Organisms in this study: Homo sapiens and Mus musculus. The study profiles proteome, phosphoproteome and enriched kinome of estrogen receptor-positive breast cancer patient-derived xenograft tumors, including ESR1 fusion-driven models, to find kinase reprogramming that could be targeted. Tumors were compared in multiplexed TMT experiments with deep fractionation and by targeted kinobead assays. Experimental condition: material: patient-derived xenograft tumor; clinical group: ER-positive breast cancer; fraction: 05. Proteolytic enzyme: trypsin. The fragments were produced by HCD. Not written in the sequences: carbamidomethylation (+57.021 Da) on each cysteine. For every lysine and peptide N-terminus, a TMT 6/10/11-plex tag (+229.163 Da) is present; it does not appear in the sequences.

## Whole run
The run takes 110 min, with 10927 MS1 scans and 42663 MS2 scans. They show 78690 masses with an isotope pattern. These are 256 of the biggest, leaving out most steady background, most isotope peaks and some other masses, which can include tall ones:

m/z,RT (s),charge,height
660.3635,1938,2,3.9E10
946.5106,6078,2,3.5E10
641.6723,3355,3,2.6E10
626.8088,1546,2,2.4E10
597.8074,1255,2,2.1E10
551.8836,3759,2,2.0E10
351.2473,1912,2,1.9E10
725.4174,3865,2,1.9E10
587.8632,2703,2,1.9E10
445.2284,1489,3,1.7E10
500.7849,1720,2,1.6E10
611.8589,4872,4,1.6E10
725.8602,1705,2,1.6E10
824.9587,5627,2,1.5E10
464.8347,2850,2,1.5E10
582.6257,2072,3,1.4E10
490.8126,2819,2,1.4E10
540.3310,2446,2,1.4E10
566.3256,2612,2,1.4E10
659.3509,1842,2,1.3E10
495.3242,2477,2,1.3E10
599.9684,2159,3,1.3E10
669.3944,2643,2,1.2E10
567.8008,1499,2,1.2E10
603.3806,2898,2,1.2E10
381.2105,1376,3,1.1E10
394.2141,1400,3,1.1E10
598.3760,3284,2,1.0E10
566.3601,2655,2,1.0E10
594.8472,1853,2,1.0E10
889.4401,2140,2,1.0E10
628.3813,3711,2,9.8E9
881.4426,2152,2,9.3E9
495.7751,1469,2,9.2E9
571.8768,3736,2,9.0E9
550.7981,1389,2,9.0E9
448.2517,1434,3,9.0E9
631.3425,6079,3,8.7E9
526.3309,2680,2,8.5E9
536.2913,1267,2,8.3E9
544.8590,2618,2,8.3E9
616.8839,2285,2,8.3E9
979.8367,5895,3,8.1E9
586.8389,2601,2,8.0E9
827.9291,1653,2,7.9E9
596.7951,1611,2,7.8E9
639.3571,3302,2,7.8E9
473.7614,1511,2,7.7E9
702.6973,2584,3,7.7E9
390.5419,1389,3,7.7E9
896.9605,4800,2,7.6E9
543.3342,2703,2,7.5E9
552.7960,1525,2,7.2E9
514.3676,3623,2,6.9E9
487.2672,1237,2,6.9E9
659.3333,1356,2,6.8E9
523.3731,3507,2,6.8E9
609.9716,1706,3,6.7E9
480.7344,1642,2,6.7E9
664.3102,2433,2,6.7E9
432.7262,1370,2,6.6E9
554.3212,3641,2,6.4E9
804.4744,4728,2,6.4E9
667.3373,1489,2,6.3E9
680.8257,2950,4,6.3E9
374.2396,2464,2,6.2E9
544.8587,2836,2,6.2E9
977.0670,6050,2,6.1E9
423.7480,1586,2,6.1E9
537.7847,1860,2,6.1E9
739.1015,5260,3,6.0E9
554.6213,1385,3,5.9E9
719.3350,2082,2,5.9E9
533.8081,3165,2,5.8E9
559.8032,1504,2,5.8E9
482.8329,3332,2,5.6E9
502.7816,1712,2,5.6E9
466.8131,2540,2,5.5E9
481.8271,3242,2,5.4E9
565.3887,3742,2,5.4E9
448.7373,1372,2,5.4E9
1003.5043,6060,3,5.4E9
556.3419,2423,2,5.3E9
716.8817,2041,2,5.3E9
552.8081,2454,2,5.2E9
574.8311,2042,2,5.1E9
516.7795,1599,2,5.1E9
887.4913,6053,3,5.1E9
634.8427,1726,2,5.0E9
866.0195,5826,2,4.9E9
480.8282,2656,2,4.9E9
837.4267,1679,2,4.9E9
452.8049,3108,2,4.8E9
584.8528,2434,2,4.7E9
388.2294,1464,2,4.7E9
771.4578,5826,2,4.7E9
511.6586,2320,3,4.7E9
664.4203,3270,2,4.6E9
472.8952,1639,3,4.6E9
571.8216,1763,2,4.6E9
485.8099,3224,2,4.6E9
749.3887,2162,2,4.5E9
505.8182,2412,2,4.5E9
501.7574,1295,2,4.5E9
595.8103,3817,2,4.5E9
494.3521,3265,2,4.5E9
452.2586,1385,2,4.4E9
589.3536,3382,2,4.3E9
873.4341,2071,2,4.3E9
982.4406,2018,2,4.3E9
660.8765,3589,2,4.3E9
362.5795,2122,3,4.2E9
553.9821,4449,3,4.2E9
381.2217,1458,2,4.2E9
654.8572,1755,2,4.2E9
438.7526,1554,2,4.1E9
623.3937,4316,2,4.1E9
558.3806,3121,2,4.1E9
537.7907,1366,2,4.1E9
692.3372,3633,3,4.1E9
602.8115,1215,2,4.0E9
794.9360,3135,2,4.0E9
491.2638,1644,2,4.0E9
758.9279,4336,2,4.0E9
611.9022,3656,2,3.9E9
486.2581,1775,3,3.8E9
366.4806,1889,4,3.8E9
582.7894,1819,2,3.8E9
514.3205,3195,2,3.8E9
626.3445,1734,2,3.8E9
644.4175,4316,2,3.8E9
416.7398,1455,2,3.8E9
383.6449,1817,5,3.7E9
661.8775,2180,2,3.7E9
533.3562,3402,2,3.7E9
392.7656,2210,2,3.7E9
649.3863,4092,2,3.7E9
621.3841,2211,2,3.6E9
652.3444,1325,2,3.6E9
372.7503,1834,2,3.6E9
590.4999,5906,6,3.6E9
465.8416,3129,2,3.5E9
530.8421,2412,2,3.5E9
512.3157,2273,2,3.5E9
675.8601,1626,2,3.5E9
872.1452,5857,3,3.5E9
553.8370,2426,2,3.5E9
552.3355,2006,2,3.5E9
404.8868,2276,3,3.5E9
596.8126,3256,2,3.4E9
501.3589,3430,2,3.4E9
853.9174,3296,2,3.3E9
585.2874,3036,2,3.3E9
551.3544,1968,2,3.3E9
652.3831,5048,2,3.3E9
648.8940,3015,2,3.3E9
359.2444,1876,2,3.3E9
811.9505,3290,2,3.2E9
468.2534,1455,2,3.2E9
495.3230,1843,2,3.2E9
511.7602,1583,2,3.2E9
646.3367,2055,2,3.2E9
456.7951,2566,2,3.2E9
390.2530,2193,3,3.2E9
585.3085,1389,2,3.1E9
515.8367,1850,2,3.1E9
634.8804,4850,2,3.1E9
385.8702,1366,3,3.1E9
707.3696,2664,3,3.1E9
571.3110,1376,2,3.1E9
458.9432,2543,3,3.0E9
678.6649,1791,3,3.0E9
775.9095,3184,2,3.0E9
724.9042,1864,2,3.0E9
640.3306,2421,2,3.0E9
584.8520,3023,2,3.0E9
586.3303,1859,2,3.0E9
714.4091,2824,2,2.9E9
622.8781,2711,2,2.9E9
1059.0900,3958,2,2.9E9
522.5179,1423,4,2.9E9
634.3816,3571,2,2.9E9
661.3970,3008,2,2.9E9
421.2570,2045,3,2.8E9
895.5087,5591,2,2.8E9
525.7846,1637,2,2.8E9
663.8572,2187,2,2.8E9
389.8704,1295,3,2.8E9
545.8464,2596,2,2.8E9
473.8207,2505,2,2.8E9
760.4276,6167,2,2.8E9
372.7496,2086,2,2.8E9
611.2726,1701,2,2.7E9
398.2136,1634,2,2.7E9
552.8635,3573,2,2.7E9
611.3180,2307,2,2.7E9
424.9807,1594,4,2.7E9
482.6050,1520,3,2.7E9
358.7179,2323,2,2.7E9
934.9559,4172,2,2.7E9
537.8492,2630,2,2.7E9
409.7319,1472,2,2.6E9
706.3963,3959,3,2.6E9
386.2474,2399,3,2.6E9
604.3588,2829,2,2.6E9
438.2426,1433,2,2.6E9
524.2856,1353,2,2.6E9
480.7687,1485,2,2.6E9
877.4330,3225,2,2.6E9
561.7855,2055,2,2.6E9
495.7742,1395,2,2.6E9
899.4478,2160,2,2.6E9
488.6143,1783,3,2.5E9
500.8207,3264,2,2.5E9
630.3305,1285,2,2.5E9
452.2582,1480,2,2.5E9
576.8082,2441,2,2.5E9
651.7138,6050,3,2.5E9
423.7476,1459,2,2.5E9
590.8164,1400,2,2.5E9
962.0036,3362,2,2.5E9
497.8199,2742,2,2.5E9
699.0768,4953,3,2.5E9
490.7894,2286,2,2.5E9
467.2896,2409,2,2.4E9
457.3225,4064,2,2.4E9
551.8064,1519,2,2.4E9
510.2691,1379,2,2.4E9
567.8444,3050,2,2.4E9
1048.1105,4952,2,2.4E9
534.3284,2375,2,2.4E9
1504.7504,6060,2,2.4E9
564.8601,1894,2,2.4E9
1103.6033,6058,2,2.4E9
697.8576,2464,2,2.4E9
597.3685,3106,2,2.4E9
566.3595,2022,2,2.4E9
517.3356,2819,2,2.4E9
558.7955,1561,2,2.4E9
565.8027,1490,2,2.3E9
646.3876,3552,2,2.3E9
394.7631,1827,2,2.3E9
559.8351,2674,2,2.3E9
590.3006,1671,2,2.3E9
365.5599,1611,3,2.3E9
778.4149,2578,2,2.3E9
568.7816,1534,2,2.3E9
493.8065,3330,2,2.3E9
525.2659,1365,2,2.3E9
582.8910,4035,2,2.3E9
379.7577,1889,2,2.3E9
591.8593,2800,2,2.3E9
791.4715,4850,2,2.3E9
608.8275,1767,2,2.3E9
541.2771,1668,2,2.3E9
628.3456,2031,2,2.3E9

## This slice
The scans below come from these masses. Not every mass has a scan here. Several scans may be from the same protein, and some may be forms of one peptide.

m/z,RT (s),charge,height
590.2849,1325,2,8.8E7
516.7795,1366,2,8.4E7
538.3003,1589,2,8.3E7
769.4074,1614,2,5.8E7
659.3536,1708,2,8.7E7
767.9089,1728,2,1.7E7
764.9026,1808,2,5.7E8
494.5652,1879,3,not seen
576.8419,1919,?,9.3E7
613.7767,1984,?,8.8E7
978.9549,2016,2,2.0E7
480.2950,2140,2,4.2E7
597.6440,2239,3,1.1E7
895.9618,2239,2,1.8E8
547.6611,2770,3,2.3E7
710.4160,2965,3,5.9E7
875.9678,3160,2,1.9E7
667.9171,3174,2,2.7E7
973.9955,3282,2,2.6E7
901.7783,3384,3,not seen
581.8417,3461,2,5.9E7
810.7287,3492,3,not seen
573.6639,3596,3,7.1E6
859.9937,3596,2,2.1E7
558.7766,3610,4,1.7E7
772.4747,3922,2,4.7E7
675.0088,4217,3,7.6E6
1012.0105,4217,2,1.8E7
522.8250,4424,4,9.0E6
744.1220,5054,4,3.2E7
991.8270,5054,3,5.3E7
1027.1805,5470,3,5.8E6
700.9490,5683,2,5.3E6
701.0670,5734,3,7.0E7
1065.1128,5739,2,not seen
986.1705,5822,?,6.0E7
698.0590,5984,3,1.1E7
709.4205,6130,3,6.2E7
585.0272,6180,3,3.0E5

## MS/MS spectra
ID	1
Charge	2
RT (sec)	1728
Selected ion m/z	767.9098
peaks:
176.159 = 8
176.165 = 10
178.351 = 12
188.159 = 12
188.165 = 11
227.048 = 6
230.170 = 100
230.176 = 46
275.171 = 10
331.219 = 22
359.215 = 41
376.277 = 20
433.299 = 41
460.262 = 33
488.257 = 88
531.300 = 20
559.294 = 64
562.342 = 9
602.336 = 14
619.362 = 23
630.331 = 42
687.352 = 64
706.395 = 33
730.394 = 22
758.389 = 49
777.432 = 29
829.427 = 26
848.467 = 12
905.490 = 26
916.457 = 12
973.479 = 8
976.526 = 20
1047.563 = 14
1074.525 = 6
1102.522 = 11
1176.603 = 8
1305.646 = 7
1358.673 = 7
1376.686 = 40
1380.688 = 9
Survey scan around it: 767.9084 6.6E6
Matched peaks: y1 +K 376.277, y2 +G 433.299, y3 +E 562.342, y4 +G 619.362, y5 +S 706.395, y6 +A 777.432, y7 +A 848.467, y8 +G 905.490, y9 +A 976.526, y10 +A 1047.563, y11 +E 1176.603, b1 +E 359.215, b2 +E 488.257, b3 +A 559.294, b4 +A 630.331, b5 +G 687.352, b6 +A 758.389, b7 +A 829.427, b8 +S 916.457, b9 +G 973.479, b10 +E 1102.522, y4-NH3 602.336, a1 331.219, a2 460.262, a3 531.300, a6 730.394, a10 1074.525, intact tag 230.170
First choice: EEAAGAASGEGK
Reliability: 99%

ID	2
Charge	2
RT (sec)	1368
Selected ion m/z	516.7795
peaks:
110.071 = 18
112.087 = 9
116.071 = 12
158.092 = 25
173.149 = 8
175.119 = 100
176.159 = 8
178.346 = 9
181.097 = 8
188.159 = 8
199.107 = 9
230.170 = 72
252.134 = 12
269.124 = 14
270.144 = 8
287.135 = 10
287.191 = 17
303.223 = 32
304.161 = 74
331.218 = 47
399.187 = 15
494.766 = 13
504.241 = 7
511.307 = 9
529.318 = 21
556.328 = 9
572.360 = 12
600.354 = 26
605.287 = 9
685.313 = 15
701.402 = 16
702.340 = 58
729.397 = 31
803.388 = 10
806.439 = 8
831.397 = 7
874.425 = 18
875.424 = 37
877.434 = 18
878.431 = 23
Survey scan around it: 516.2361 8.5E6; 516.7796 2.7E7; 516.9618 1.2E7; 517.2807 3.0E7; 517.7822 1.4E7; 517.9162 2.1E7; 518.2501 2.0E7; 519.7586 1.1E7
Matched peaks: y1 +R 175.119, y2 +E 304.161, y4 +AE 504.241, y5 +T 605.287, y6 +P 702.340, b1 +T 331.218, b3 +PT 529.318, b4 +A 600.354, b5 +E 729.397, y1-NH3 158.092, y2-NH3 287.135, y6-NH3 685.313, b3-H2O 511.307, a1 303.223, a4 572.360, a5 701.402, internal PT-H2O 181.097, internal PT 199.107, internal PTA-H2O 252.134, internal PTA 270.144, internal PTAE 399.187, Imm-R-NH3 112.087, intact tag 230.170
First choice: TPTAEER
Reliability: 99%

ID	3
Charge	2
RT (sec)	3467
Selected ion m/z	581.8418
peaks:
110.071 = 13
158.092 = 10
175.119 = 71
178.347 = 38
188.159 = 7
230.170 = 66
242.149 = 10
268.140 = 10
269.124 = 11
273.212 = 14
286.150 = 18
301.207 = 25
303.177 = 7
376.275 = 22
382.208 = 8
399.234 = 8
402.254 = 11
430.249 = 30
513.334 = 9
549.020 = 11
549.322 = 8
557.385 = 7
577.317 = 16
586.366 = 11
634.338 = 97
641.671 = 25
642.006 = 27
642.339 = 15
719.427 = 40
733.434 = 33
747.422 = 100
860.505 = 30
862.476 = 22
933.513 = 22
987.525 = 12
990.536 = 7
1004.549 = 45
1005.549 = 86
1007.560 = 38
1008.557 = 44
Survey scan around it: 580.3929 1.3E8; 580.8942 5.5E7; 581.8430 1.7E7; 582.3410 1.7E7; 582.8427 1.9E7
Matched peaks: y1 +R 175.119, y2 +Q 303.177, y5 +GLL 586.366, y6 +F 733.434, y7 +E 862.476, b1 +A 301.207, b2 +E 430.249, b3 +F 577.317, b4 +G 634.338, b5 +L 747.422, b6 +L 860.505, y1-NH3 158.092, y2-NH3 286.150, y3-NH3 399.234, a1 273.212, a2 402.254, a3 549.322, a5 719.427, internal LQ 242.149, intact tag 230.170
First choice: AEFGLLQR
Reliability: 99%

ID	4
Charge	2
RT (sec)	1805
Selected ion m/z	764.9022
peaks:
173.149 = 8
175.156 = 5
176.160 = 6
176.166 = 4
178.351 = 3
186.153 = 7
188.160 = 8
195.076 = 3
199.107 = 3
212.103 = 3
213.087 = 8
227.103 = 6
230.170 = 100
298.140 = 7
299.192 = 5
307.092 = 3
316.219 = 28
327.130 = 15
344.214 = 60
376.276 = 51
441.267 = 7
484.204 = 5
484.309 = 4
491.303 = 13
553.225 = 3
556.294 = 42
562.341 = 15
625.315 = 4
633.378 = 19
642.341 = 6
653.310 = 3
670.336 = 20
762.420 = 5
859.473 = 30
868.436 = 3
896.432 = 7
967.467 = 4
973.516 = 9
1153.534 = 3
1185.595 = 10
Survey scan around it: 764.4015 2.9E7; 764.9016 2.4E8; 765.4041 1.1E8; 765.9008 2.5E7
Matched peaks: y1 +K 376.276, y2 +D 491.303, y3 +A 562.341, y4 +A 633.378, y5 +E 762.420, y6 +P 859.473, y7 +N 973.516, y9 +PD 1185.595, b1 +N 344.214, b2 +P 441.267, b3 +D 556.294, b4 +N 670.336, b6 +PE 896.432, b7 +A 967.467, b9 +AD 1153.534, b4-NH3 653.310, a1 316.219, a4 642.341, a6 868.436, internal PE-CO 199.107, internal NP 212.103, internal PD 213.087, internal PE 227.103, internal PEA 298.140, internal PDN 327.130, internal PEAAD 484.204, internal PDNPE 553.225, intact tag 230.170
First choice: NPDNPEAADK
Reliability: 99%

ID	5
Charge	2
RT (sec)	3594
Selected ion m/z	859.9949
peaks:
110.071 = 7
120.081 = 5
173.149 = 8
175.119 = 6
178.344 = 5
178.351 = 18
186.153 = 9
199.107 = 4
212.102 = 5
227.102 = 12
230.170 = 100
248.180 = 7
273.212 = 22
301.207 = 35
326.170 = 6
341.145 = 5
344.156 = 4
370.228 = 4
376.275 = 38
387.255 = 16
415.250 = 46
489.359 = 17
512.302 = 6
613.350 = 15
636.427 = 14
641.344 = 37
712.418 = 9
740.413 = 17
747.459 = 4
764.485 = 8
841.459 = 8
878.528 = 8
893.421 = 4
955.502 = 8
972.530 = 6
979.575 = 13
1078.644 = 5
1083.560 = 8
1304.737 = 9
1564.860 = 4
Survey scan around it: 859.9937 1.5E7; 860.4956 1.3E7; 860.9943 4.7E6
Matched peaks: y1 +K 376.275, y2 +L 489.359, y3 +F 636.427, y4 +Q 764.485, y5 +N 878.528, y6 +T 979.575, y7 +V 1078.644, y9 +PE 1304.737, b1 +A 301.207, b2 +N 415.250, b3 +P 512.302, b4 +E 641.344, b5 +V 740.413, b6 +T 841.459, b7 +N 955.502, b8 +Q 1083.560, y4-NH3 747.459, a1 273.212, a2 387.255, a4 613.350, a5 712.418, internal PE-CO 199.107, internal NP 212.102, internal PE 227.102, internal PEV 326.170, internal NPE 341.145, internal TNQ 344.156, Imm-F 120.081, intact tag 230.170
First choice: ANPEVTNQFLK
Reliability: 99%

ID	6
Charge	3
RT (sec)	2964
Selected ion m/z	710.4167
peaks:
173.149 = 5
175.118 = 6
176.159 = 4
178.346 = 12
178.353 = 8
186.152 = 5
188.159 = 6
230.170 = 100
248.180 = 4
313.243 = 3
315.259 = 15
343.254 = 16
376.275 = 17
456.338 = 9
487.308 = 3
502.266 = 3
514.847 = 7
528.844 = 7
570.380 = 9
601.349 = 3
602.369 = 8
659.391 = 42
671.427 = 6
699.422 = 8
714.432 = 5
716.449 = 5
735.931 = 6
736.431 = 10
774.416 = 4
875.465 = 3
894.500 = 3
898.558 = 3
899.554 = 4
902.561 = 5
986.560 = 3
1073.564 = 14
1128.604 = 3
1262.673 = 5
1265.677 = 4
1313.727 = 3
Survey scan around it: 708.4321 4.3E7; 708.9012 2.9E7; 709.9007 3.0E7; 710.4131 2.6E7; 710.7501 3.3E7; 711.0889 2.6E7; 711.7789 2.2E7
Matched peaks: y1 +K 376.275, y3 +PE 602.369, y4 +G 659.391, y5 +D 774.416, y6 +T 875.465, y8 +PT 1073.564, b1 +I 343.254, b2 +L 456.338, b3 +N 570.380, b4 +E 699.422, b5^2 +K 528.844, b9^2 735.931, y2-H2O 487.308, a1 315.259, a4 671.427, internal NEK 601.349, internal LNEK 714.432, intact tag 230.170, b9^2 iso1 736.431
First choice: ILNEKPTTDGPEK
Reliability: 99%

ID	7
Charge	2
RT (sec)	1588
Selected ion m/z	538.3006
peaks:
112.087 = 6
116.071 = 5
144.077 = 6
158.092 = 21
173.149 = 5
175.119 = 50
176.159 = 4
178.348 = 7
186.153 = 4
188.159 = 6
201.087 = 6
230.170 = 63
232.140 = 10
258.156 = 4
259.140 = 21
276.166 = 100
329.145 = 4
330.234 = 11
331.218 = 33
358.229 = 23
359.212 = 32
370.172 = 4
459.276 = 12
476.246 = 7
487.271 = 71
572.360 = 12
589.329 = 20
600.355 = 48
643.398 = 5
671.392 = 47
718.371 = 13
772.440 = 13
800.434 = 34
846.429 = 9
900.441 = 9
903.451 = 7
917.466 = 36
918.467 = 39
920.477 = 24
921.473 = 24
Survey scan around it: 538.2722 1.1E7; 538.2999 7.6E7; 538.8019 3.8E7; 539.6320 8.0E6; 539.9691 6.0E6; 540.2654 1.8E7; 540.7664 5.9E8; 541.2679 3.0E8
Matched peaks: y1 +R 175.119, y2 +T 276.166, y4 +AE 476.246, y5 +I 589.329, y6 +E 718.371, b1 +Q 358.229, b2 +E 487.271, b3 +I 600.355, b4 +A 671.392, b5 +E 800.434, y1-NH3 158.092, y2-H2O 258.156, y2-NH3 259.140, a1 330.234, a2 459.276, a3 572.360, a4 643.398, a5 772.440, internal AE 201.087, Imm-R-NH3 112.087, intact tag 230.170
First choice: QEIAETR
Reliability: 99%

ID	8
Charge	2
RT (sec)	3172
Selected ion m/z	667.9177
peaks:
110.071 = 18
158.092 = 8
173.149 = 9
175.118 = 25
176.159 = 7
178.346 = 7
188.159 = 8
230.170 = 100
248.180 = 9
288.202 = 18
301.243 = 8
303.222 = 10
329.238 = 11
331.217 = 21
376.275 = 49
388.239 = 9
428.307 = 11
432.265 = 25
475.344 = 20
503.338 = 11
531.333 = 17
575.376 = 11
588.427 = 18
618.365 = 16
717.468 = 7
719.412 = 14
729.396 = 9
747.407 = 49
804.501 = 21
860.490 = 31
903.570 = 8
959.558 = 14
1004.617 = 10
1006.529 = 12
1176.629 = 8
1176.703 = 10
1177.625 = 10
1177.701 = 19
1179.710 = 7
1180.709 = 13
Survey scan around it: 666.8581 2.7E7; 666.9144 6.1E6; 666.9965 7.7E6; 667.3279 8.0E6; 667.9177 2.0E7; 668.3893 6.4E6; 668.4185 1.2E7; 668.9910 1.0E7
Matched peaks: y1 +K 376.275, y2 +V 475.344, y3 +L 588.427, y4 +E 717.468, y5 +S 804.501, y6 +V 903.570, y7 +T 1004.617, b1 +T 331.217, b2 +T 432.265, b3 +V 531.333, b4 +S 618.365, b5 +E 747.407, b6 +L 860.490, b7 +V 959.558, b5-H2O 729.396, a1 303.222, a3 503.338, a5 719.412, intact tag 230.170
First choice: TTVSELVK
Reliability: 99%

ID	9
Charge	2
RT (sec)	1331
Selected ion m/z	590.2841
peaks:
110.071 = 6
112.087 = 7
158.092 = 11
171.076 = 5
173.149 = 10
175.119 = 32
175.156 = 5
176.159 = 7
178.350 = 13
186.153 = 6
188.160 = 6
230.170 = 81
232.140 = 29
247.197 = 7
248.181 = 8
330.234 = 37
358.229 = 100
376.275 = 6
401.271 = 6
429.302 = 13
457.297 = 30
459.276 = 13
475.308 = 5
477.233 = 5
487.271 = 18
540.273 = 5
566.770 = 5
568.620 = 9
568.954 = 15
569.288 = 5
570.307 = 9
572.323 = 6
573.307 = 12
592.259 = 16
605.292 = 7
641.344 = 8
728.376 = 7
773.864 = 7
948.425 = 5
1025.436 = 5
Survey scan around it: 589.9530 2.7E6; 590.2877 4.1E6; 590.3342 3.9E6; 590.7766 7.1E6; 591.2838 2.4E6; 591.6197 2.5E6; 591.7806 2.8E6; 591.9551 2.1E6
Matched peaks: nothing assigned
First choice: no peptide assigned

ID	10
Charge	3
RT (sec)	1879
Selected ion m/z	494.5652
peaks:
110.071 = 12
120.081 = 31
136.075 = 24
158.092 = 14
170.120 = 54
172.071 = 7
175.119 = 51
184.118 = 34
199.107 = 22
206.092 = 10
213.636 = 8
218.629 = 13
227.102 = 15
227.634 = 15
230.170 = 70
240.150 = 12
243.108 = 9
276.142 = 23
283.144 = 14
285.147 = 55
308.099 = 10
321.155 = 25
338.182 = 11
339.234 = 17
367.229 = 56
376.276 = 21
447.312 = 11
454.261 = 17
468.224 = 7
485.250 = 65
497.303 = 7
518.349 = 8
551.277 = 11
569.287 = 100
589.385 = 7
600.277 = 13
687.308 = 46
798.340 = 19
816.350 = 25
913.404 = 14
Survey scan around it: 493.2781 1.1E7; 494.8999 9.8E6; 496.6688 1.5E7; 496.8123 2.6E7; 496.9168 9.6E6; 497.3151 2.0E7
Matched peaks: y1 +R 175.119, y2 +Y 338.182, y3 +F 485.250, y4 +D 600.277, y5 +S 687.308, y6 +E 816.350, y7 +P 913.404, b1 +H 367.229, b1^2 184.118, b2 +S 454.261, b2^2 227.634, b3 +D 569.287, b3^2 285.147, y1-NH3 158.092, y2-NH3 321.155, y3-NH3 468.224, y6-H2O 798.340, b2-H2O^2 218.629, b3-H2O 551.277, b3-H2O^2 276.142, a1 339.234, internal PE-CO 199.107, internal PE 227.102, Imm-H 110.071, Imm-F 120.081, Imm-Y 136.075, intact tag 230.170
First choice: HSDPESDFYR
Reliability: 99%

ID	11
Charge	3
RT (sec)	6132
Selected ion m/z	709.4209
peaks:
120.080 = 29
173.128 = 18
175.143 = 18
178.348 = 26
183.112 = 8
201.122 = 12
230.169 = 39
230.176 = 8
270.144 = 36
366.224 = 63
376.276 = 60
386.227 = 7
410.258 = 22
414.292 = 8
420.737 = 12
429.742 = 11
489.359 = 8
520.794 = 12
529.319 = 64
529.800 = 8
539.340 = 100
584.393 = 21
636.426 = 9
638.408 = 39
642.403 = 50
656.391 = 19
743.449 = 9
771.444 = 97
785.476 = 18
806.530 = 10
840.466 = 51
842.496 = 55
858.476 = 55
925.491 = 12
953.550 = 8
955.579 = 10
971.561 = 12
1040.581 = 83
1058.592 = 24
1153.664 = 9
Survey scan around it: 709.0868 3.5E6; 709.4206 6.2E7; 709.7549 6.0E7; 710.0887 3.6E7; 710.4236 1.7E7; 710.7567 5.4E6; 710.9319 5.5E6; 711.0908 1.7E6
Matched peaks: y1 +K 376.276, y2 +Y 539.340, y3 +V 638.408, y4 +F 785.476, y5 +G 842.496, y6 +L 955.579, b2 +AL 414.292, b3 +D 529.319, b4 +L 642.403, b5 +E 771.444, b6 +S 858.476, b7 +L 971.561, b8 +S 1058.592, b6-H2O 840.466, b7-H2O 953.550, b8-H2O 1040.581, b9-H2O 1153.664, a5 743.449, internal SL-CO 173.128, internal SL-H2O 183.112, internal SL 201.122, Imm-F 120.080, intact tag 230.169
First choice: ALDLESLSLLGFVYK
Reliability: 99%
Probably co-isolated: AVQQPDGLAVLGIFLK (3+, m/z 709.77): y2 489.359, y3 636.426, b4 656.391, y5 806.530, b7 925.491

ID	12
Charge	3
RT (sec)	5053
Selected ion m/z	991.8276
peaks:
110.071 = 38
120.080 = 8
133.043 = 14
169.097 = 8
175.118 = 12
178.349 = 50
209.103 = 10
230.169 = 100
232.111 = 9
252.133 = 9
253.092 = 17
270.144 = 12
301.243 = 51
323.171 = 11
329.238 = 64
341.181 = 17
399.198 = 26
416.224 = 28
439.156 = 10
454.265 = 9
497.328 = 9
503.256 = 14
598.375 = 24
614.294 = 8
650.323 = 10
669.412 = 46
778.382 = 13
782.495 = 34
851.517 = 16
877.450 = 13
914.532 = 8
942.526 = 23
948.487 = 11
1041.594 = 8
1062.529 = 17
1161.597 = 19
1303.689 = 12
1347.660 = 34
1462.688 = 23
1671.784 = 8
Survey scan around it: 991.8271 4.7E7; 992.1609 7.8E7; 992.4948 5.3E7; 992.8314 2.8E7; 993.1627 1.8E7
Matched peaks: y1 +R 175.118, y4 +PGS 416.224, y5 +S 503.256, y5^2 252.133, y6 +F 650.323, y7 +Q 778.382, y8 +V 877.450, y9 +A 948.487, y10 +N 1062.529, y11 +V 1161.597, y13 +GE 1347.660, y14 +D 1462.688, b1 +V 329.238, b3 +PA 497.328, b4 +T 598.375, b5 +A 669.412, b6 +L 782.495, b7 +C 942.526, b8 +V 1041.594, b10 +FD 1303.689, y4-NH3 399.198, a1 301.243, a7 914.532, internal PA 169.097, internal AH 209.103, internal HD 253.092, internal PAT 270.144, internal PATA 341.181, internal DAHD 439.156, internal PATAL 454.265, internal PATALC 614.294, Imm-H 110.071, Imm-F 120.080, Imm-C(cam) 133.043, intact tag 230.169
First choice: VPATALCVFDAHDGEVNAVQFSPGSR
Reliability: 99%

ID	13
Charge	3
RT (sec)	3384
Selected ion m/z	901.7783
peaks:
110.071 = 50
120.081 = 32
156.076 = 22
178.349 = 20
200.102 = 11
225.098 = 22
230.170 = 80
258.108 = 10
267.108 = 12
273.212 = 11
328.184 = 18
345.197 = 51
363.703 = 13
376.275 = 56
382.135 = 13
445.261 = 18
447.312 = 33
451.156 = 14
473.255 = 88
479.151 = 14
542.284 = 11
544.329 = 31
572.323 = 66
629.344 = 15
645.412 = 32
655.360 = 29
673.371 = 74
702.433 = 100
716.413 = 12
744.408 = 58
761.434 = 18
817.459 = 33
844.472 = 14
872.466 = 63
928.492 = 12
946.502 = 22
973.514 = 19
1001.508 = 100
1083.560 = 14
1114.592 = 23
Matched peaks: nothing assigned
First choice: no reliable match

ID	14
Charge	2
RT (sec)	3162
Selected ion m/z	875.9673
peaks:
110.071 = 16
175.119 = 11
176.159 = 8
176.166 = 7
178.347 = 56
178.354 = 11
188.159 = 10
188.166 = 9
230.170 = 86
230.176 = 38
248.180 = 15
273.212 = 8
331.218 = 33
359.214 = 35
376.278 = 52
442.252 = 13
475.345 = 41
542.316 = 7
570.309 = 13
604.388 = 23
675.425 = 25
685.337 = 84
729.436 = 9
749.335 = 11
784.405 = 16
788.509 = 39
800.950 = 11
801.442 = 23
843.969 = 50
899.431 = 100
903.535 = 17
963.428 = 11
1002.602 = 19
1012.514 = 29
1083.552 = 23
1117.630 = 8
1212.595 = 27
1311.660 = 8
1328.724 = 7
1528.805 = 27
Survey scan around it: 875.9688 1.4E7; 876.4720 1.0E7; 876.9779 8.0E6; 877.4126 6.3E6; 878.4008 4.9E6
Matched peaks: y1 +K 376.278, y2 +V 475.345, y3 +E 604.388, y4 +A 675.425, y5 +L 788.509, y6 +D 903.535, y7 +V 1002.602, y8 +D 1117.630, b1 +E 359.214, b4 +M[Oxidation]QD 749.335, b6 +VD 963.428, y10-CH4SO 1328.724, b2-CH4SO 442.252, b3-CH4SO 570.309, b4-CH4SO 685.337, b5-CH4SO 784.405, b6-CH4SO 899.431, b7-CH4SO 1012.514, b8-CH4SO 1083.552, b9-CH4SO 1212.595, b10-CH4SO 1311.660, a1 331.218, prec-CH4SO^2 843.969, intact tag 230.170
First choice: EM[Oxidation]QDVDLAEVK
Reliability: 99%

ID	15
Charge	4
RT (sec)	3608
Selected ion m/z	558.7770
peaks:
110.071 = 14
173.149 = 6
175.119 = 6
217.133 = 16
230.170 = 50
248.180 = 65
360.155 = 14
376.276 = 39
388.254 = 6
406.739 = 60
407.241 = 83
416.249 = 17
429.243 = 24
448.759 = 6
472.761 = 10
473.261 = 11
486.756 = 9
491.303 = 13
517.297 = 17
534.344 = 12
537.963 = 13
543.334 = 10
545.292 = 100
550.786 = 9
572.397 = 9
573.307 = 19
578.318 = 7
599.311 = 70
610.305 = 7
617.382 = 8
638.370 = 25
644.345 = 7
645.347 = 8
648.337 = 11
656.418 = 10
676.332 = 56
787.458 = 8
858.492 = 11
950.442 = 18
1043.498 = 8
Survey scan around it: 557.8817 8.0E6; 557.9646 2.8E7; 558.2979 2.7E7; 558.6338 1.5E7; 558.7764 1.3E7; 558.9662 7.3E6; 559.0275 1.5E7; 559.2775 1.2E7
Matched peaks: nothing assigned
First choice: no reliable match

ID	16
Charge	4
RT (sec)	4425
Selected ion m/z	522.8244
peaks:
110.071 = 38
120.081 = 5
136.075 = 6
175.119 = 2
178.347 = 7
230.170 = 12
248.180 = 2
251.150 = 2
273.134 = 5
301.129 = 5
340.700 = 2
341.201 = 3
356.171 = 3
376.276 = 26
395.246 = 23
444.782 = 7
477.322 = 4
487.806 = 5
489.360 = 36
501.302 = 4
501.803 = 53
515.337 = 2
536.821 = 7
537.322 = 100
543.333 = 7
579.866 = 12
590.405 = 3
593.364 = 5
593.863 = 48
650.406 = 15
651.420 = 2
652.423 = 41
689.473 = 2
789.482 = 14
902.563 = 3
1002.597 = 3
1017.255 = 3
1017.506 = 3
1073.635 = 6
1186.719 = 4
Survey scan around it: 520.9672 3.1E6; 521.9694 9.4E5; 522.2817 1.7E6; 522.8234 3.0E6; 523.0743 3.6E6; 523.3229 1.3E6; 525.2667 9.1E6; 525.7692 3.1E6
Matched peaks: y1 +K 376.276, y2 +L 489.360, y3 +Y 652.423, y5 +IH 902.563, b3 +KSD 789.482, b3^2 395.246, b4^2 +V 444.782, b5 +N 1002.597, b5^2 501.803, b6 +A 1073.635, b6^2 537.322, b7 +I 1186.719, b7^2 593.863, b8^2 +I 650.406, internal IH 251.150, internal HY-CO 273.134, internal HY 301.129, Imm-H 110.071, Imm-Y 136.075, intact tag 230.170
First choice: KSDVNAIIHYLK
Reliability: 99%

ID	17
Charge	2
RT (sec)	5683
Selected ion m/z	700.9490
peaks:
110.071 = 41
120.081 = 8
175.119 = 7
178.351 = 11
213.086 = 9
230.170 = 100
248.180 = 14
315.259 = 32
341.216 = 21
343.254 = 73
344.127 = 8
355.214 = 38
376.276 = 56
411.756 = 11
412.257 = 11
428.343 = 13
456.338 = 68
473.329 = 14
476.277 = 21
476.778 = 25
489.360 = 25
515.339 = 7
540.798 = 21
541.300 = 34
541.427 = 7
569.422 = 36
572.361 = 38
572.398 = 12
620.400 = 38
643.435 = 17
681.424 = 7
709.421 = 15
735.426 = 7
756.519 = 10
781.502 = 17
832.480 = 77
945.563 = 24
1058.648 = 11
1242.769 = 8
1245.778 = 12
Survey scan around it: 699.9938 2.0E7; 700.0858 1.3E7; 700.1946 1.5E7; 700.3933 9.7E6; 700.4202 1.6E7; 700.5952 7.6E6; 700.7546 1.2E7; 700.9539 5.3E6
Matched peaks: y1 +K 376.276, y3 +LM 620.400, y4 +D 735.426, y5 +P 832.480, y6 +L 945.563, y7 +L 1058.648, b1 +L 343.254, b2 +L 456.338, b3 +L 569.422, b5 +PD 781.502, a1 315.259, a2 428.343, a3 541.427, internal PD 213.086, intact tag 230.170
First choice: LLLPDLMK
Reliability: 55%
Also possible: something else, 45%

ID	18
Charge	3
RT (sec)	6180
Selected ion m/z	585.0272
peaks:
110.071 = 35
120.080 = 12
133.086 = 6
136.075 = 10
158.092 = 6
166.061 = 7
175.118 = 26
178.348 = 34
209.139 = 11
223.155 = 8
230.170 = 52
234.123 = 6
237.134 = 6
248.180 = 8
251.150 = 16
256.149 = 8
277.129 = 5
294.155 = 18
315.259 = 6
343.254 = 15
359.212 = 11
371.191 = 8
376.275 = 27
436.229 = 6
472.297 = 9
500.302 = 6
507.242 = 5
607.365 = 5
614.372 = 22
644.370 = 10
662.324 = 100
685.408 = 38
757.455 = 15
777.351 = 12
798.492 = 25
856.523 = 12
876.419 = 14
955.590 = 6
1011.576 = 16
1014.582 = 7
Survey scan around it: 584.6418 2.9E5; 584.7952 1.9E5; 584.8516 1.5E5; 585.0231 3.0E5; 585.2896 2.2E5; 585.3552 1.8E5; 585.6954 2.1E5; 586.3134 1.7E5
Matched peaks: y1 +R 175.118, y5 644.370, y6 +L 757.455, y7 +V 856.523, y8 +V 955.590, b1 +I 343.254, b4 +AAE 614.372, b5 +A 685.408, b6 +L 798.492, y1-NH3 158.092, a1 315.259, internal LQE 371.191, intact tag 230.170
First choice: IAAEALVVLQELVR
Reliability: 99%

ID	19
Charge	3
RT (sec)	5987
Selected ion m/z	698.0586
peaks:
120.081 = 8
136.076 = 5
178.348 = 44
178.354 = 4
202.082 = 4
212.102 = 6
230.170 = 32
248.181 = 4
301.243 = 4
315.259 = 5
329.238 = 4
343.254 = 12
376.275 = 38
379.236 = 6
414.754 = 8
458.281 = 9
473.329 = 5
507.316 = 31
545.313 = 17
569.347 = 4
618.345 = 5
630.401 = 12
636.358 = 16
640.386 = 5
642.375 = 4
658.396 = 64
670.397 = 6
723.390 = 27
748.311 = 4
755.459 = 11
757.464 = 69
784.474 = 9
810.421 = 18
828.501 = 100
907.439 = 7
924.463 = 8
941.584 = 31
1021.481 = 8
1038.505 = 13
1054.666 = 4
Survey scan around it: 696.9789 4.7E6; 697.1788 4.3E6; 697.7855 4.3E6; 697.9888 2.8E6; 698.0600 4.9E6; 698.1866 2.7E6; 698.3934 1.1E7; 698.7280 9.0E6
Matched peaks: y1 +K 376.275, y2 +M 507.316, y3 +E 636.358, y4 +S 723.390, y5 +S 810.421, y6 +N 924.463, y7 +N 1038.505, b1 +V 329.238, b2 +E 458.281, b3 +S 545.313, b4 +L 658.396, b5 +V 757.464, b6 +A 828.501, b7 +L 941.584, b8 +L 1054.666, y3-H2O 618.345, y6-NH3 907.439, y7-NH3 1021.481, b4-H2O 640.386, a1 301.243, a4 630.401, internal NS 202.082, intact tag 230.170
First choice: VESLVALLNNSSEMK
Reliability: 99%

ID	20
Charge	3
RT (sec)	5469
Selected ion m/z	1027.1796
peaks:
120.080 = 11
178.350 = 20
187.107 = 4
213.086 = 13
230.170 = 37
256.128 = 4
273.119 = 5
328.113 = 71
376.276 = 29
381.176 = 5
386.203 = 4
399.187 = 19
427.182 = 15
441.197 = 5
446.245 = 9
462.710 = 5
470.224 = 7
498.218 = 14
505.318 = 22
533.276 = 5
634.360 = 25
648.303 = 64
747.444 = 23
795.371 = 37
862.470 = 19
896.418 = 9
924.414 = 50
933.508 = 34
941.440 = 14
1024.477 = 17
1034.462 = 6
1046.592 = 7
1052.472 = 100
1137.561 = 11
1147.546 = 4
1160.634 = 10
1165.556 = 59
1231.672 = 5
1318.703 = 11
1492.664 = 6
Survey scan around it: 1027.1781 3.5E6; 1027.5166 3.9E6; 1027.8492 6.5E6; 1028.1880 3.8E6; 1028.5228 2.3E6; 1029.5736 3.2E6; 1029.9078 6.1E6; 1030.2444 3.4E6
Matched peaks: y1 +K 376.276, y2 +E 505.318, y3 +E 634.360, y4 +I 747.444, y5 +D 862.470, y6 +A 933.508, y7 +I 1046.592, y8 +N 1160.634, y9 +A 1231.672, y10 +S 1318.703, b2 +SE 446.245, b3 +S 533.276, b4 +D 648.303, b5 +F 795.371, b6 +E 924.414, b7 +Q 1052.472, b8 +L 1165.556, b11 +PDD 1492.664, b7-H2O 1034.462, b8-H2O 1147.546, a6 896.418, a7 1024.477, a8 1137.561, internal VS 187.107, internal PD 213.086, internal SAN 273.119, internal PDD 328.113, internal SANI 386.203, internal PDDV 427.182, internal LPDD 441.197, internal PDDVA 498.218, Imm-F 120.080, intact tag 230.170
First choice: SESDFEQLPDDVAVSANIADIEEK
Reliability: 99%

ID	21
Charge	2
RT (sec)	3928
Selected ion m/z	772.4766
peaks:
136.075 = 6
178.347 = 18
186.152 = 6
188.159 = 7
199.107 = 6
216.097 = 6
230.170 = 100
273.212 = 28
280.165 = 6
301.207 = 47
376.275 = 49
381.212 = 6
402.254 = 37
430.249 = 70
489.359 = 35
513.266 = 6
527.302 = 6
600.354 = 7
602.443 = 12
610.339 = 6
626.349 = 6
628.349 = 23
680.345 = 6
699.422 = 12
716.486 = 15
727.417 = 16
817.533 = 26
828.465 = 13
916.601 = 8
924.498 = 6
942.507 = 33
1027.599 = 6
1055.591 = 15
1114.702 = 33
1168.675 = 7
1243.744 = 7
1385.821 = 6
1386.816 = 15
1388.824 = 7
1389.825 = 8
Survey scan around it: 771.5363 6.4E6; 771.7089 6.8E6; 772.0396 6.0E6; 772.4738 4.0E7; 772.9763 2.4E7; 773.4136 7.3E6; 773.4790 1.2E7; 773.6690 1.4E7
Matched peaks: y1 +K 376.275, y2 +L 489.359, y3 +I 602.443, y4 +N 716.486, y5 +T 817.533, y6 +V 916.601, y8 +PT 1114.702, y9 +E 1243.744, b1 +A 301.207, b2 +E 430.249, b3 +P 527.302, b4 +T 628.349, b5 +V 727.417, b6 +T 828.465, b7 +N 942.507, b8 +I 1055.591, b9 +L 1168.675, b4-H2O 610.339, b7-H2O 924.498, a1 273.212, a2 402.254, a4 600.354, a5 699.422, a8 1027.599, internal PT 199.107, internal TN 216.097, internal PTVTN 513.266, internal PTVTNI 626.349, intact tag 230.170
First choice: AEPTVTNILK
Reliability: 99%

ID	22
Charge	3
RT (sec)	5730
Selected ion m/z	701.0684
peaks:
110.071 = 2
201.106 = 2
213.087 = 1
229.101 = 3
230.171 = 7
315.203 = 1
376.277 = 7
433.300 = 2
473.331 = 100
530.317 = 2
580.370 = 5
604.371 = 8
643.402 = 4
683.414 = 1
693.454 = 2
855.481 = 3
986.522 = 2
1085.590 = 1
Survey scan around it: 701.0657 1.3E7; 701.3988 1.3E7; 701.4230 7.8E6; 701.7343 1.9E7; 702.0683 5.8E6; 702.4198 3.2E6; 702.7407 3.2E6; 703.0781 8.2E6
Matched peaks: y1 +K 376.277, y2 +G 433.300, y3 +F 580.370, y4 +L 693.454, b3 +TQA 530.317, b4 +L 643.402, b6 +PD 855.481, b7 +M 986.522, b8 +V 1085.590, Imm-H 110.071, intact tag 230.171
First choice: TQALPDMVVSHLFGK
Reliability: 99%

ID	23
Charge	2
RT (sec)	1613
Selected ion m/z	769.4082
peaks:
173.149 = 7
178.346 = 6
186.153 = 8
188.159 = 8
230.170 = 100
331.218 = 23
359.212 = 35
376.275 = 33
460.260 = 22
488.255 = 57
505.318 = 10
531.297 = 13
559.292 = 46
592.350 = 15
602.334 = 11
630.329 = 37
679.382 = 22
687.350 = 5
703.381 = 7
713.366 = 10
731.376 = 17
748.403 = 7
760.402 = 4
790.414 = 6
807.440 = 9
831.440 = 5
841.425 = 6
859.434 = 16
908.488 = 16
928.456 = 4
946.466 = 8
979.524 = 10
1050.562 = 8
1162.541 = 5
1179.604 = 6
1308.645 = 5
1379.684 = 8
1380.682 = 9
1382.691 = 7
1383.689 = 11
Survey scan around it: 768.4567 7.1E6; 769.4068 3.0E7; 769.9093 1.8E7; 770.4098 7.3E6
Matched peaks: y1 +K 376.275, y2 +E 505.318, y3 +S 592.350, y4 +S 679.382, y5 +Q 807.440, y6 +T 908.488, y7 +A 979.524, y8 +A 1050.562, y9 +E 1179.604, b1 +E 359.212, b2 +E 488.255, b3 +A 559.292, b4 +A 630.329, b5 +T 731.376, b6 +Q 859.434, b7 +S 946.466, b9 +SE 1162.541, y5-NH3 790.414, b5-H2O 713.366, b6-H2O 841.425, b7-H2O 928.456, a1 331.218, a2 460.260, a3 531.297, a4 602.334, a5 703.381, a6 831.440, prec-H2O^2 760.402, intact tag 230.170
First choice: EEAATQSSEK
Reliability: 99%

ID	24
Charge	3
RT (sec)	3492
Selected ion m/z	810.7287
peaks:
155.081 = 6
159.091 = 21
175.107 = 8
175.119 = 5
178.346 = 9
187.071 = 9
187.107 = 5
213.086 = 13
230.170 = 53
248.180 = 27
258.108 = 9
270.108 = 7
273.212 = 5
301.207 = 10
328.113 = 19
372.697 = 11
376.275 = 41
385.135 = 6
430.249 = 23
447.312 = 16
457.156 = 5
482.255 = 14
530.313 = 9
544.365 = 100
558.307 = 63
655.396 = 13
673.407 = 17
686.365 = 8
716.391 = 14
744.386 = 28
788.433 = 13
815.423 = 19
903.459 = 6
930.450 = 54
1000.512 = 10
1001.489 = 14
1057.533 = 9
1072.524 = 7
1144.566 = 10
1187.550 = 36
Matched peaks: y1 +K 376.275, y2 +A 447.312, y3 +P 544.365, y4 +E 673.407, y5 +D 788.433, y6 +D 903.459, y7 +P 1000.512, y8 +G 1057.533, y9 +S 1144.566, b1 +A 301.207, b2 +E 430.249, b3 +Q 558.307, b4 +W 744.386, b5 +A 815.423, b6 +D 930.450, b7 +A 1001.489, b8 +A 1072.524, b9 +D 1187.550, y4-H2O 655.396, a1 273.212, a3 530.313, a4 716.391, internal GP 155.081, internal AD 187.071, internal VS 187.107, internal PD 213.086, internal EQ 258.108, internal GPD 270.108, internal PDD 328.113, internal GPDD 385.135, internal PDDE 457.156, Imm-W 159.091, intact tag 230.170
First choice: AEQWADAADVSGPDDEPAK
Reliability: 99%

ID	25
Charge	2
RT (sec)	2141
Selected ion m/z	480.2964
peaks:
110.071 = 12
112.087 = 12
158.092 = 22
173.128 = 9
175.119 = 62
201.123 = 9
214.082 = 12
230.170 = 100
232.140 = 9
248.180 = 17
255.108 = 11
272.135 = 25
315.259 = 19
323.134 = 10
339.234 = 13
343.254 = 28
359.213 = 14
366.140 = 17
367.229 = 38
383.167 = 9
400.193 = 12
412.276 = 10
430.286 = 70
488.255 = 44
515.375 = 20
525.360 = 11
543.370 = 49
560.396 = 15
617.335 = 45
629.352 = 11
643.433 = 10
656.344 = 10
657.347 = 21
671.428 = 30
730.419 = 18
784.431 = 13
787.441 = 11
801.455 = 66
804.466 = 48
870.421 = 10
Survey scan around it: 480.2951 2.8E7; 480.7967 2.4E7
Matched peaks: y1 +R 175.119, y2 +G 232.140, y7 617.335, b1 +L 343.254, b2 +S 430.286, b3 +L 543.370, b5 +GA 671.428, y1-NH3 158.092, y3-NH3 272.135, y5-NH3 400.193, b2-H2O 412.276, b3-H2O 525.360, a1 315.259, a3 515.375, a5 643.433, internal SL-CO 173.128, internal SL 201.123, Imm-R-NH3 112.087, intact tag 230.170
First choice: LSLGAGGR
Reliability: 99%

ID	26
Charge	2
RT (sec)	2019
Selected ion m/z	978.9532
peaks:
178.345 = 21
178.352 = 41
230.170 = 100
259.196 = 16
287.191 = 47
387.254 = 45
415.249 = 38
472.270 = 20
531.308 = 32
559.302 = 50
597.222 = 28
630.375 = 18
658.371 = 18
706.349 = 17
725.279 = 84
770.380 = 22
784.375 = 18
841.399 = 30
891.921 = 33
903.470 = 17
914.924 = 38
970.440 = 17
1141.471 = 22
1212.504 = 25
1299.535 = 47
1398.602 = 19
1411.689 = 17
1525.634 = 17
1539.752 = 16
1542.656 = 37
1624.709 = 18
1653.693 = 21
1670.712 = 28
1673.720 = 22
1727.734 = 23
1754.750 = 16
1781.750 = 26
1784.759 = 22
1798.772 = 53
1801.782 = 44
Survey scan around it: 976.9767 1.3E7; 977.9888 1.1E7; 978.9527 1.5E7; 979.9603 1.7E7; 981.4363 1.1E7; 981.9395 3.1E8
Matched peaks: y6 725.279, y10 1141.471, y11 +A 1212.504, y12 +S 1299.535, y13 +V 1398.602, y15 +GS 1542.656, y16 +Q 1670.712, b1 +G 287.191, b2 +Q 415.249, b3 +G 472.270, b4 +S 559.302, b5 +V 658.371, b8 +SAS 903.470, y15-NH3 1525.634, y16-NH3 1653.693, a1 259.196, a2 387.254, a4 531.308, a5 630.375, prec-NH3^2 970.440, intact tag 230.170
First choice: GQGSVSASVTEGQQNEQ with a sodium ion in place of a proton (+21.982 Da); the site is not settled
Reliability: 90%

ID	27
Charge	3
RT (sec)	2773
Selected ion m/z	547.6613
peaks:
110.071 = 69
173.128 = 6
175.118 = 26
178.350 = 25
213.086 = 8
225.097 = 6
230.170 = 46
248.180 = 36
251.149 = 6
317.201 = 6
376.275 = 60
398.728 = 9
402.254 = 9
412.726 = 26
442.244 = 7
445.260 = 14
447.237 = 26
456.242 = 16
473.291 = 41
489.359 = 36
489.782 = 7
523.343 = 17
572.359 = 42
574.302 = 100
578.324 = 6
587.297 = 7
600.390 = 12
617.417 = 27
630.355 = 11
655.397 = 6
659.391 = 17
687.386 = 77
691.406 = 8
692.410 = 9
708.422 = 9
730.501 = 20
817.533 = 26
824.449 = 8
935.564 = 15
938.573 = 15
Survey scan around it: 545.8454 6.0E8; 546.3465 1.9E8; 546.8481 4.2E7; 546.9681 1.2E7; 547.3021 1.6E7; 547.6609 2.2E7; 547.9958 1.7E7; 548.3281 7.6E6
Matched peaks: y1 +K 376.275, y2 +L 489.359, y3 +Q 617.417, y4 +L 730.501, y5 +S 817.533, b1 +S 317.201, b2 +Q 445.260, b3 +E 574.302, b4 +I 687.386, b5 +H 824.449, b5^2 412.726, b6^2 +S 456.242, y3-NH3 600.390, b6-H2O^2 447.237, a4 659.391, internal HS 225.097, internal IH 251.149, Imm-H 110.071, intact tag 230.170
First choice: SQEIHSLQLK
Reliability: 99%

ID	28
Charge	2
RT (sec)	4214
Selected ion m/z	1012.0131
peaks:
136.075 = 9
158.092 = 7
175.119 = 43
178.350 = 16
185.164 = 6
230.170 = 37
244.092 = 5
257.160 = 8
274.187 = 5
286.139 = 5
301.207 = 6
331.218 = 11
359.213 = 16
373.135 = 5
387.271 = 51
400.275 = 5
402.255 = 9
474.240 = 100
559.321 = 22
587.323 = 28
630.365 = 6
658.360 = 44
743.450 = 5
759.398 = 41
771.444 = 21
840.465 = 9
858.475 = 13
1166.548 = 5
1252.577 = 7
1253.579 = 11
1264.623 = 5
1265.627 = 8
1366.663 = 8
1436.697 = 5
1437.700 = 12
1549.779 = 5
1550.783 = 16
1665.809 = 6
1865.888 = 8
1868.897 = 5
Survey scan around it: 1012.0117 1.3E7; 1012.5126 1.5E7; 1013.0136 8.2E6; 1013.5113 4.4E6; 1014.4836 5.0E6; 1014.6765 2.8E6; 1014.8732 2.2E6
Matched peaks: y1 +R 175.119, y2 +V 274.187, y3 +L 387.271, y5 +GD 559.321, y7 +AE 759.398, y11 1252.577, y13 +AL 1436.697, y14 +I 1549.779, b1 +E 359.213, b2 +D 474.240, b3 +I 587.323, b4 +A 658.360, b5 +L 771.444, b6 +S 858.475, b9 +YQD 1264.623, y1-NH3 158.092, y2-NH3 257.160, b6-H2O 840.465, a1 331.218, a4 630.365, a5 743.450, internal QD 244.092, internal GDL 286.139, internal DAEG 373.135, Imm-Y 136.075, intact tag 230.170
First choice: EDIALSYQDAEGDLVR
Reliability: 99%

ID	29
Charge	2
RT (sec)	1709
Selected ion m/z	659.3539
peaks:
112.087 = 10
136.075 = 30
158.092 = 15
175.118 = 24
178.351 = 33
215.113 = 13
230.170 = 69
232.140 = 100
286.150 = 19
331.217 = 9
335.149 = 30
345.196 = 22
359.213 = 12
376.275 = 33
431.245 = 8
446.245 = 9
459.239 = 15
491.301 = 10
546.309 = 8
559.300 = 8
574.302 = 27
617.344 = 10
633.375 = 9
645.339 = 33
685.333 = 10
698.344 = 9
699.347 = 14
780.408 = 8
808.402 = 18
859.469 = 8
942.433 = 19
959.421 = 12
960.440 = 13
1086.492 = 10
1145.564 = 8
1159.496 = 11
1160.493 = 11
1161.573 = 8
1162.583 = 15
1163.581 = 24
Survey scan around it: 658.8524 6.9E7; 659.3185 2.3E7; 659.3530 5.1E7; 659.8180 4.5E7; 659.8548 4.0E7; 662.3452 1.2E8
Against scan 4, this peptide measures about 211.10 Da lighter. Shared peaks include that scan's y1, y2, y4 and y6. Moved by the same mass: scan 4's b3 to 345.196 (b1 here), b4 to 459.239 (b2 here), b6 to 685.333 (b4 here), b9 to 942.433 (b7 here).
Matched peaks: y1 +K 376.275, y2 +D 491.301, y4 +AA 633.375, y6 +PE 859.469, b1 +D 345.196, b2 +N 459.239, b4 +PE 685.333, b7 +AAD 942.433, a2 431.245, intact tag 230.170
First choice: DNPEAADK
Reliability: 99%

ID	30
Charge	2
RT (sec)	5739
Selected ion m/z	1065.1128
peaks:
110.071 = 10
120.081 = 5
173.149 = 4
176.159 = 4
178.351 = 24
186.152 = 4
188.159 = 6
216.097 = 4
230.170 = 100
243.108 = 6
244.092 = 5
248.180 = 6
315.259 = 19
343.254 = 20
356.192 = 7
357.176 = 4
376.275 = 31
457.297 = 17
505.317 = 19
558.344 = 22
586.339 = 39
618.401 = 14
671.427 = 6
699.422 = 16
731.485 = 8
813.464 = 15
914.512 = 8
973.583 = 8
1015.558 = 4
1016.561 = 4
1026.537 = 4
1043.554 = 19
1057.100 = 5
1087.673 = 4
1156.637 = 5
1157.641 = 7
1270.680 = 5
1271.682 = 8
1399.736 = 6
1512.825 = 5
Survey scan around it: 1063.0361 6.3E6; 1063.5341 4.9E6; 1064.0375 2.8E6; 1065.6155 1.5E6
Matched peaks: y1 +K 376.275, y2 +E 505.317, y3 +I 618.401, y4 +L 731.485, y6 +NQ 973.583, b1 +I 343.254, b2 +N 457.297, b3 +E 586.339, b4 +I 699.422, b5 +N 813.464, b6 +T 914.512, b7 +E 1043.554, b8 +I 1156.637, b9 +N 1270.680, b7-NH3 1026.537, a1 315.259, a3 558.344, a4 671.427, a7 1015.558, internal NT 216.097, internal NQ 243.108, internal NE 244.092, internal INQ 356.192, internal NEI 357.176, intact tag 230.170, a7 iso1 1016.561, b8 iso1 1157.641
First choice: INEINTEINQLIEK
Reliability: 99%

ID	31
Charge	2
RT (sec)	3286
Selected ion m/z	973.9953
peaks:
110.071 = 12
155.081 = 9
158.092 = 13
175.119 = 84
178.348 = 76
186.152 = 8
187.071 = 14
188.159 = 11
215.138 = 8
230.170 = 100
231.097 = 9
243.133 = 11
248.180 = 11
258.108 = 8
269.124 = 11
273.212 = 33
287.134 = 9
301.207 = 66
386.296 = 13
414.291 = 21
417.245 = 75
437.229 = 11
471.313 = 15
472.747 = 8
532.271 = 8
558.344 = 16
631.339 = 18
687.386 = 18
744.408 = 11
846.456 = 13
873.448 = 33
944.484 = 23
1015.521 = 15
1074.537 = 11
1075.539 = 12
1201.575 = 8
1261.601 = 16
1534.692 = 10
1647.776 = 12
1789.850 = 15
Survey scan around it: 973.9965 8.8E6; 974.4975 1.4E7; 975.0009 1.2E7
Matched peaks: y1 +R 175.119, y3 +LE 417.245, y4 +D 532.271, y5 +V 631.339, y10 1074.537, b1 +A 301.207, b2 +L 414.291, b3 +G 471.313, b4 +S 558.344, b5 +E 687.386, b6 +G 744.408, b7 +E 873.448, b8 +A 944.484, b9 +A 1015.521, y1-NH3 158.092, y2-NH3 287.134, a1 273.212, a2 386.296, internal EG 187.071, internal LE-CO 215.138, internal TE 231.097, internal LE 243.133, internal GEA 258.108, intact tag 230.170, y10 iso1 1075.539
First choice: ALGSEGEAAATEVDLER
Reliability: 99%

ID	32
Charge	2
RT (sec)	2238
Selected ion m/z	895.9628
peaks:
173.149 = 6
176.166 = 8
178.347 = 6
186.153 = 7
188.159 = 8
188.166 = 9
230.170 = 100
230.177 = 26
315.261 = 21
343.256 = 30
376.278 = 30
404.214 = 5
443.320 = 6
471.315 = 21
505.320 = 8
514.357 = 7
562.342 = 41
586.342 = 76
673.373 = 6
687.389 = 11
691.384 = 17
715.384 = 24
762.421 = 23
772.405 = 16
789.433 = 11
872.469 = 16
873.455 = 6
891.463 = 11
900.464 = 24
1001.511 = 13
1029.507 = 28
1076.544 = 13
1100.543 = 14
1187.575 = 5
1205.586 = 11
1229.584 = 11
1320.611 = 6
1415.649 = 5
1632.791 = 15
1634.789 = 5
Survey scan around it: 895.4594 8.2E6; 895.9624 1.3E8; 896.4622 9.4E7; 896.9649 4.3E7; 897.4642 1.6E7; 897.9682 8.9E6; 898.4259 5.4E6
Matched peaks: y1 +K 376.278, y2 +E 505.320, y3 +G 562.342, y4 +E 691.384, y5 +A 762.421, y6 +E 891.463, y8 +GQ 1076.544, y9 +E 1205.586, y10 +D 1320.611, b1 +L 343.256, b2 +Q 471.315, b3 +D 586.342, b4 +E 715.384, b5 +G 772.405, b6 +Q 900.464, b7 +E 1029.507, b8 +A 1100.543, b9 +E 1229.584, b11 +GE 1415.649, y4-H2O 673.373, y6-H2O 873.455, y7-H2O 1001.511, y9-H2O 1187.575, a1 315.261, a2 443.320, a4 687.389, a6 872.469, intact tag 230.170
First choice: LQDEGQEAEGEK
Reliability: 99%

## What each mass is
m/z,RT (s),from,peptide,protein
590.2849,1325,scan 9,unlabelled,-
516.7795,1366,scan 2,TPTAEER,FTO
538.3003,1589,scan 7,QEIAETR,Ncf4
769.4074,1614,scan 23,EEAATQSSEK,TRAPPC8
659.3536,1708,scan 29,DNPEAADK,DNAJC5
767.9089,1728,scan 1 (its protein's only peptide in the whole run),EEAAGAASGEGK,SP6 (rests on one peptide)
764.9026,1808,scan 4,NPDNPEAADK,DNAJC5
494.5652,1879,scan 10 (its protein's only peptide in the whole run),HSDPESDFYR,SUPT7L (rests on one peptide)
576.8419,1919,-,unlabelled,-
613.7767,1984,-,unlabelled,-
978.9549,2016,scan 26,"GQGSVSASVTEGQQNEQ, carrying a sodium ion in place of a proton (+21.982 Da) at an undetermined site",SEC13
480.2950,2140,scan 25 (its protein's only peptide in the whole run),LSLGAGGR,TMEM151A (rests on one peptide)
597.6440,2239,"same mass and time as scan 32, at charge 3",LQDEGQEAEGEK,IFIT1 (or a close relative)
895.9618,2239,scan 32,LQDEGQEAEGEK,IFIT1 (or a close relative)
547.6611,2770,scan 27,SQEIHSLQLK,TRAPPC8
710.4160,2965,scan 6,ILNEKPTTDGPEK,Slk
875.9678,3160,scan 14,EM[Oxidation]QDVDLAEVK,NDRG1
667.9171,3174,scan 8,TTVSELVK,MED24
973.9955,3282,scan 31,ALGSEGEAAATEVDLER,Slk
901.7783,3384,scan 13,unlabelled,-
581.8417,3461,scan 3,AEFGLLQR,IFT81
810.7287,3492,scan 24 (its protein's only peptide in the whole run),AEQWADAADVSGPDDEPAK,SIPA1L2 (rests on one peptide)
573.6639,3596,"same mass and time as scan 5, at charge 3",ANPEVTNQFLK,UCHL3 (or a close relative)
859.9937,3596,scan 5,ANPEVTNQFLK,UCHL3 (or a close relative)
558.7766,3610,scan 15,unlabelled,-
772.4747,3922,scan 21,AEPTVTNILK,MED24
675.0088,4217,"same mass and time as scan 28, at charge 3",EDIALSYQDAEGDLVR,Ncf4
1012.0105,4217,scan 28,EDIALSYQDAEGDLVR,Ncf4
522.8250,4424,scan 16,KSDVNAIIHYLK,IFIT1
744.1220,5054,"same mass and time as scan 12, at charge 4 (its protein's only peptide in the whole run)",VPATALCVFDAHDGEVNAVQFSPGSR,ATG16L1 (rests on one peptide)
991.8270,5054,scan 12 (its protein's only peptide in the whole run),VPATALCVFDAHDGEVNAVQFSPGSR,ATG16L1 (rests on one peptide)
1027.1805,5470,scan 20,SESDFEQLPDDVAVSANIADIEEK,Ncf4
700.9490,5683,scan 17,LLLPDLMK (uncertain),-
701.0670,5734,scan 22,TQALPDMVVSHLFGK,NDRG1
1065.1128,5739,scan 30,INEINTEINQLIEK,IFT81
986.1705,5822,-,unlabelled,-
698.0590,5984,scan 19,VESLVALLNNSSEMK,MED24
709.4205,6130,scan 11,ALDLESLSLLGFVYK,IFIT1
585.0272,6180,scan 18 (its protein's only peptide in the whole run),IAAEALVVLQELVR,CAND2 (rests on one peptide)

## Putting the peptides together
- Scans 3 and 30: 2 peptides of Intraflagellar transport protein 81 homolog (IFT81, Q8WYA0). These scans cover residues 316-329 and 423-430 of its 676 residues.
- Scans 4 and 29: 2 peptides of DnaJ homolog subfamily C member 5 (DNAJC5, Q9H3Z4). These scans cover residues 47-56 of its 198 residues.
- Scans 6 and 31: 2 peptides of STE20-like serine/threonine-protein kinase (Slk, O54988, Mus musculus). These scans cover residues 380-392 and 663-679 of its 1233 residues.
- Scans 7, 20 and 28: 3 peptides of Neutrophil cytosol factor 4 (Ncf4, P97369, Mus musculus). These scans cover residues 9-32, 99-105 and 281-296 of its 339 residues.
- Scans 8, 19 and 21: 3 peptides of Mediator of RNA polymerase II transcription subunit 24 (MED24, O75448). These scans cover residues 413-422, 554-568 and 950-957 of its 989 residues.
- Scans 11, 16 and 32: 3 peptides of Antiviral innate immune response effector IFIT1 (IFIT1, P09914). These scans cover residues 227-238, 393-404 and 434-448 of its 478 residues. 1 of the peptides could also come from a close relative.
- Scans 14 and 22: 2 peptides of Protein NDRG1 (NDRG1, Q92597). These scans cover residues 4-14 and 184-198 of its 394 residues.
- Scans 23 and 27: 2 peptides of Trafficking protein particle complex subunit 8 (TRAPPC8, Q9Y2L5). These scans cover residues 1166-1175 and 1382-1391 of its 1435 residues.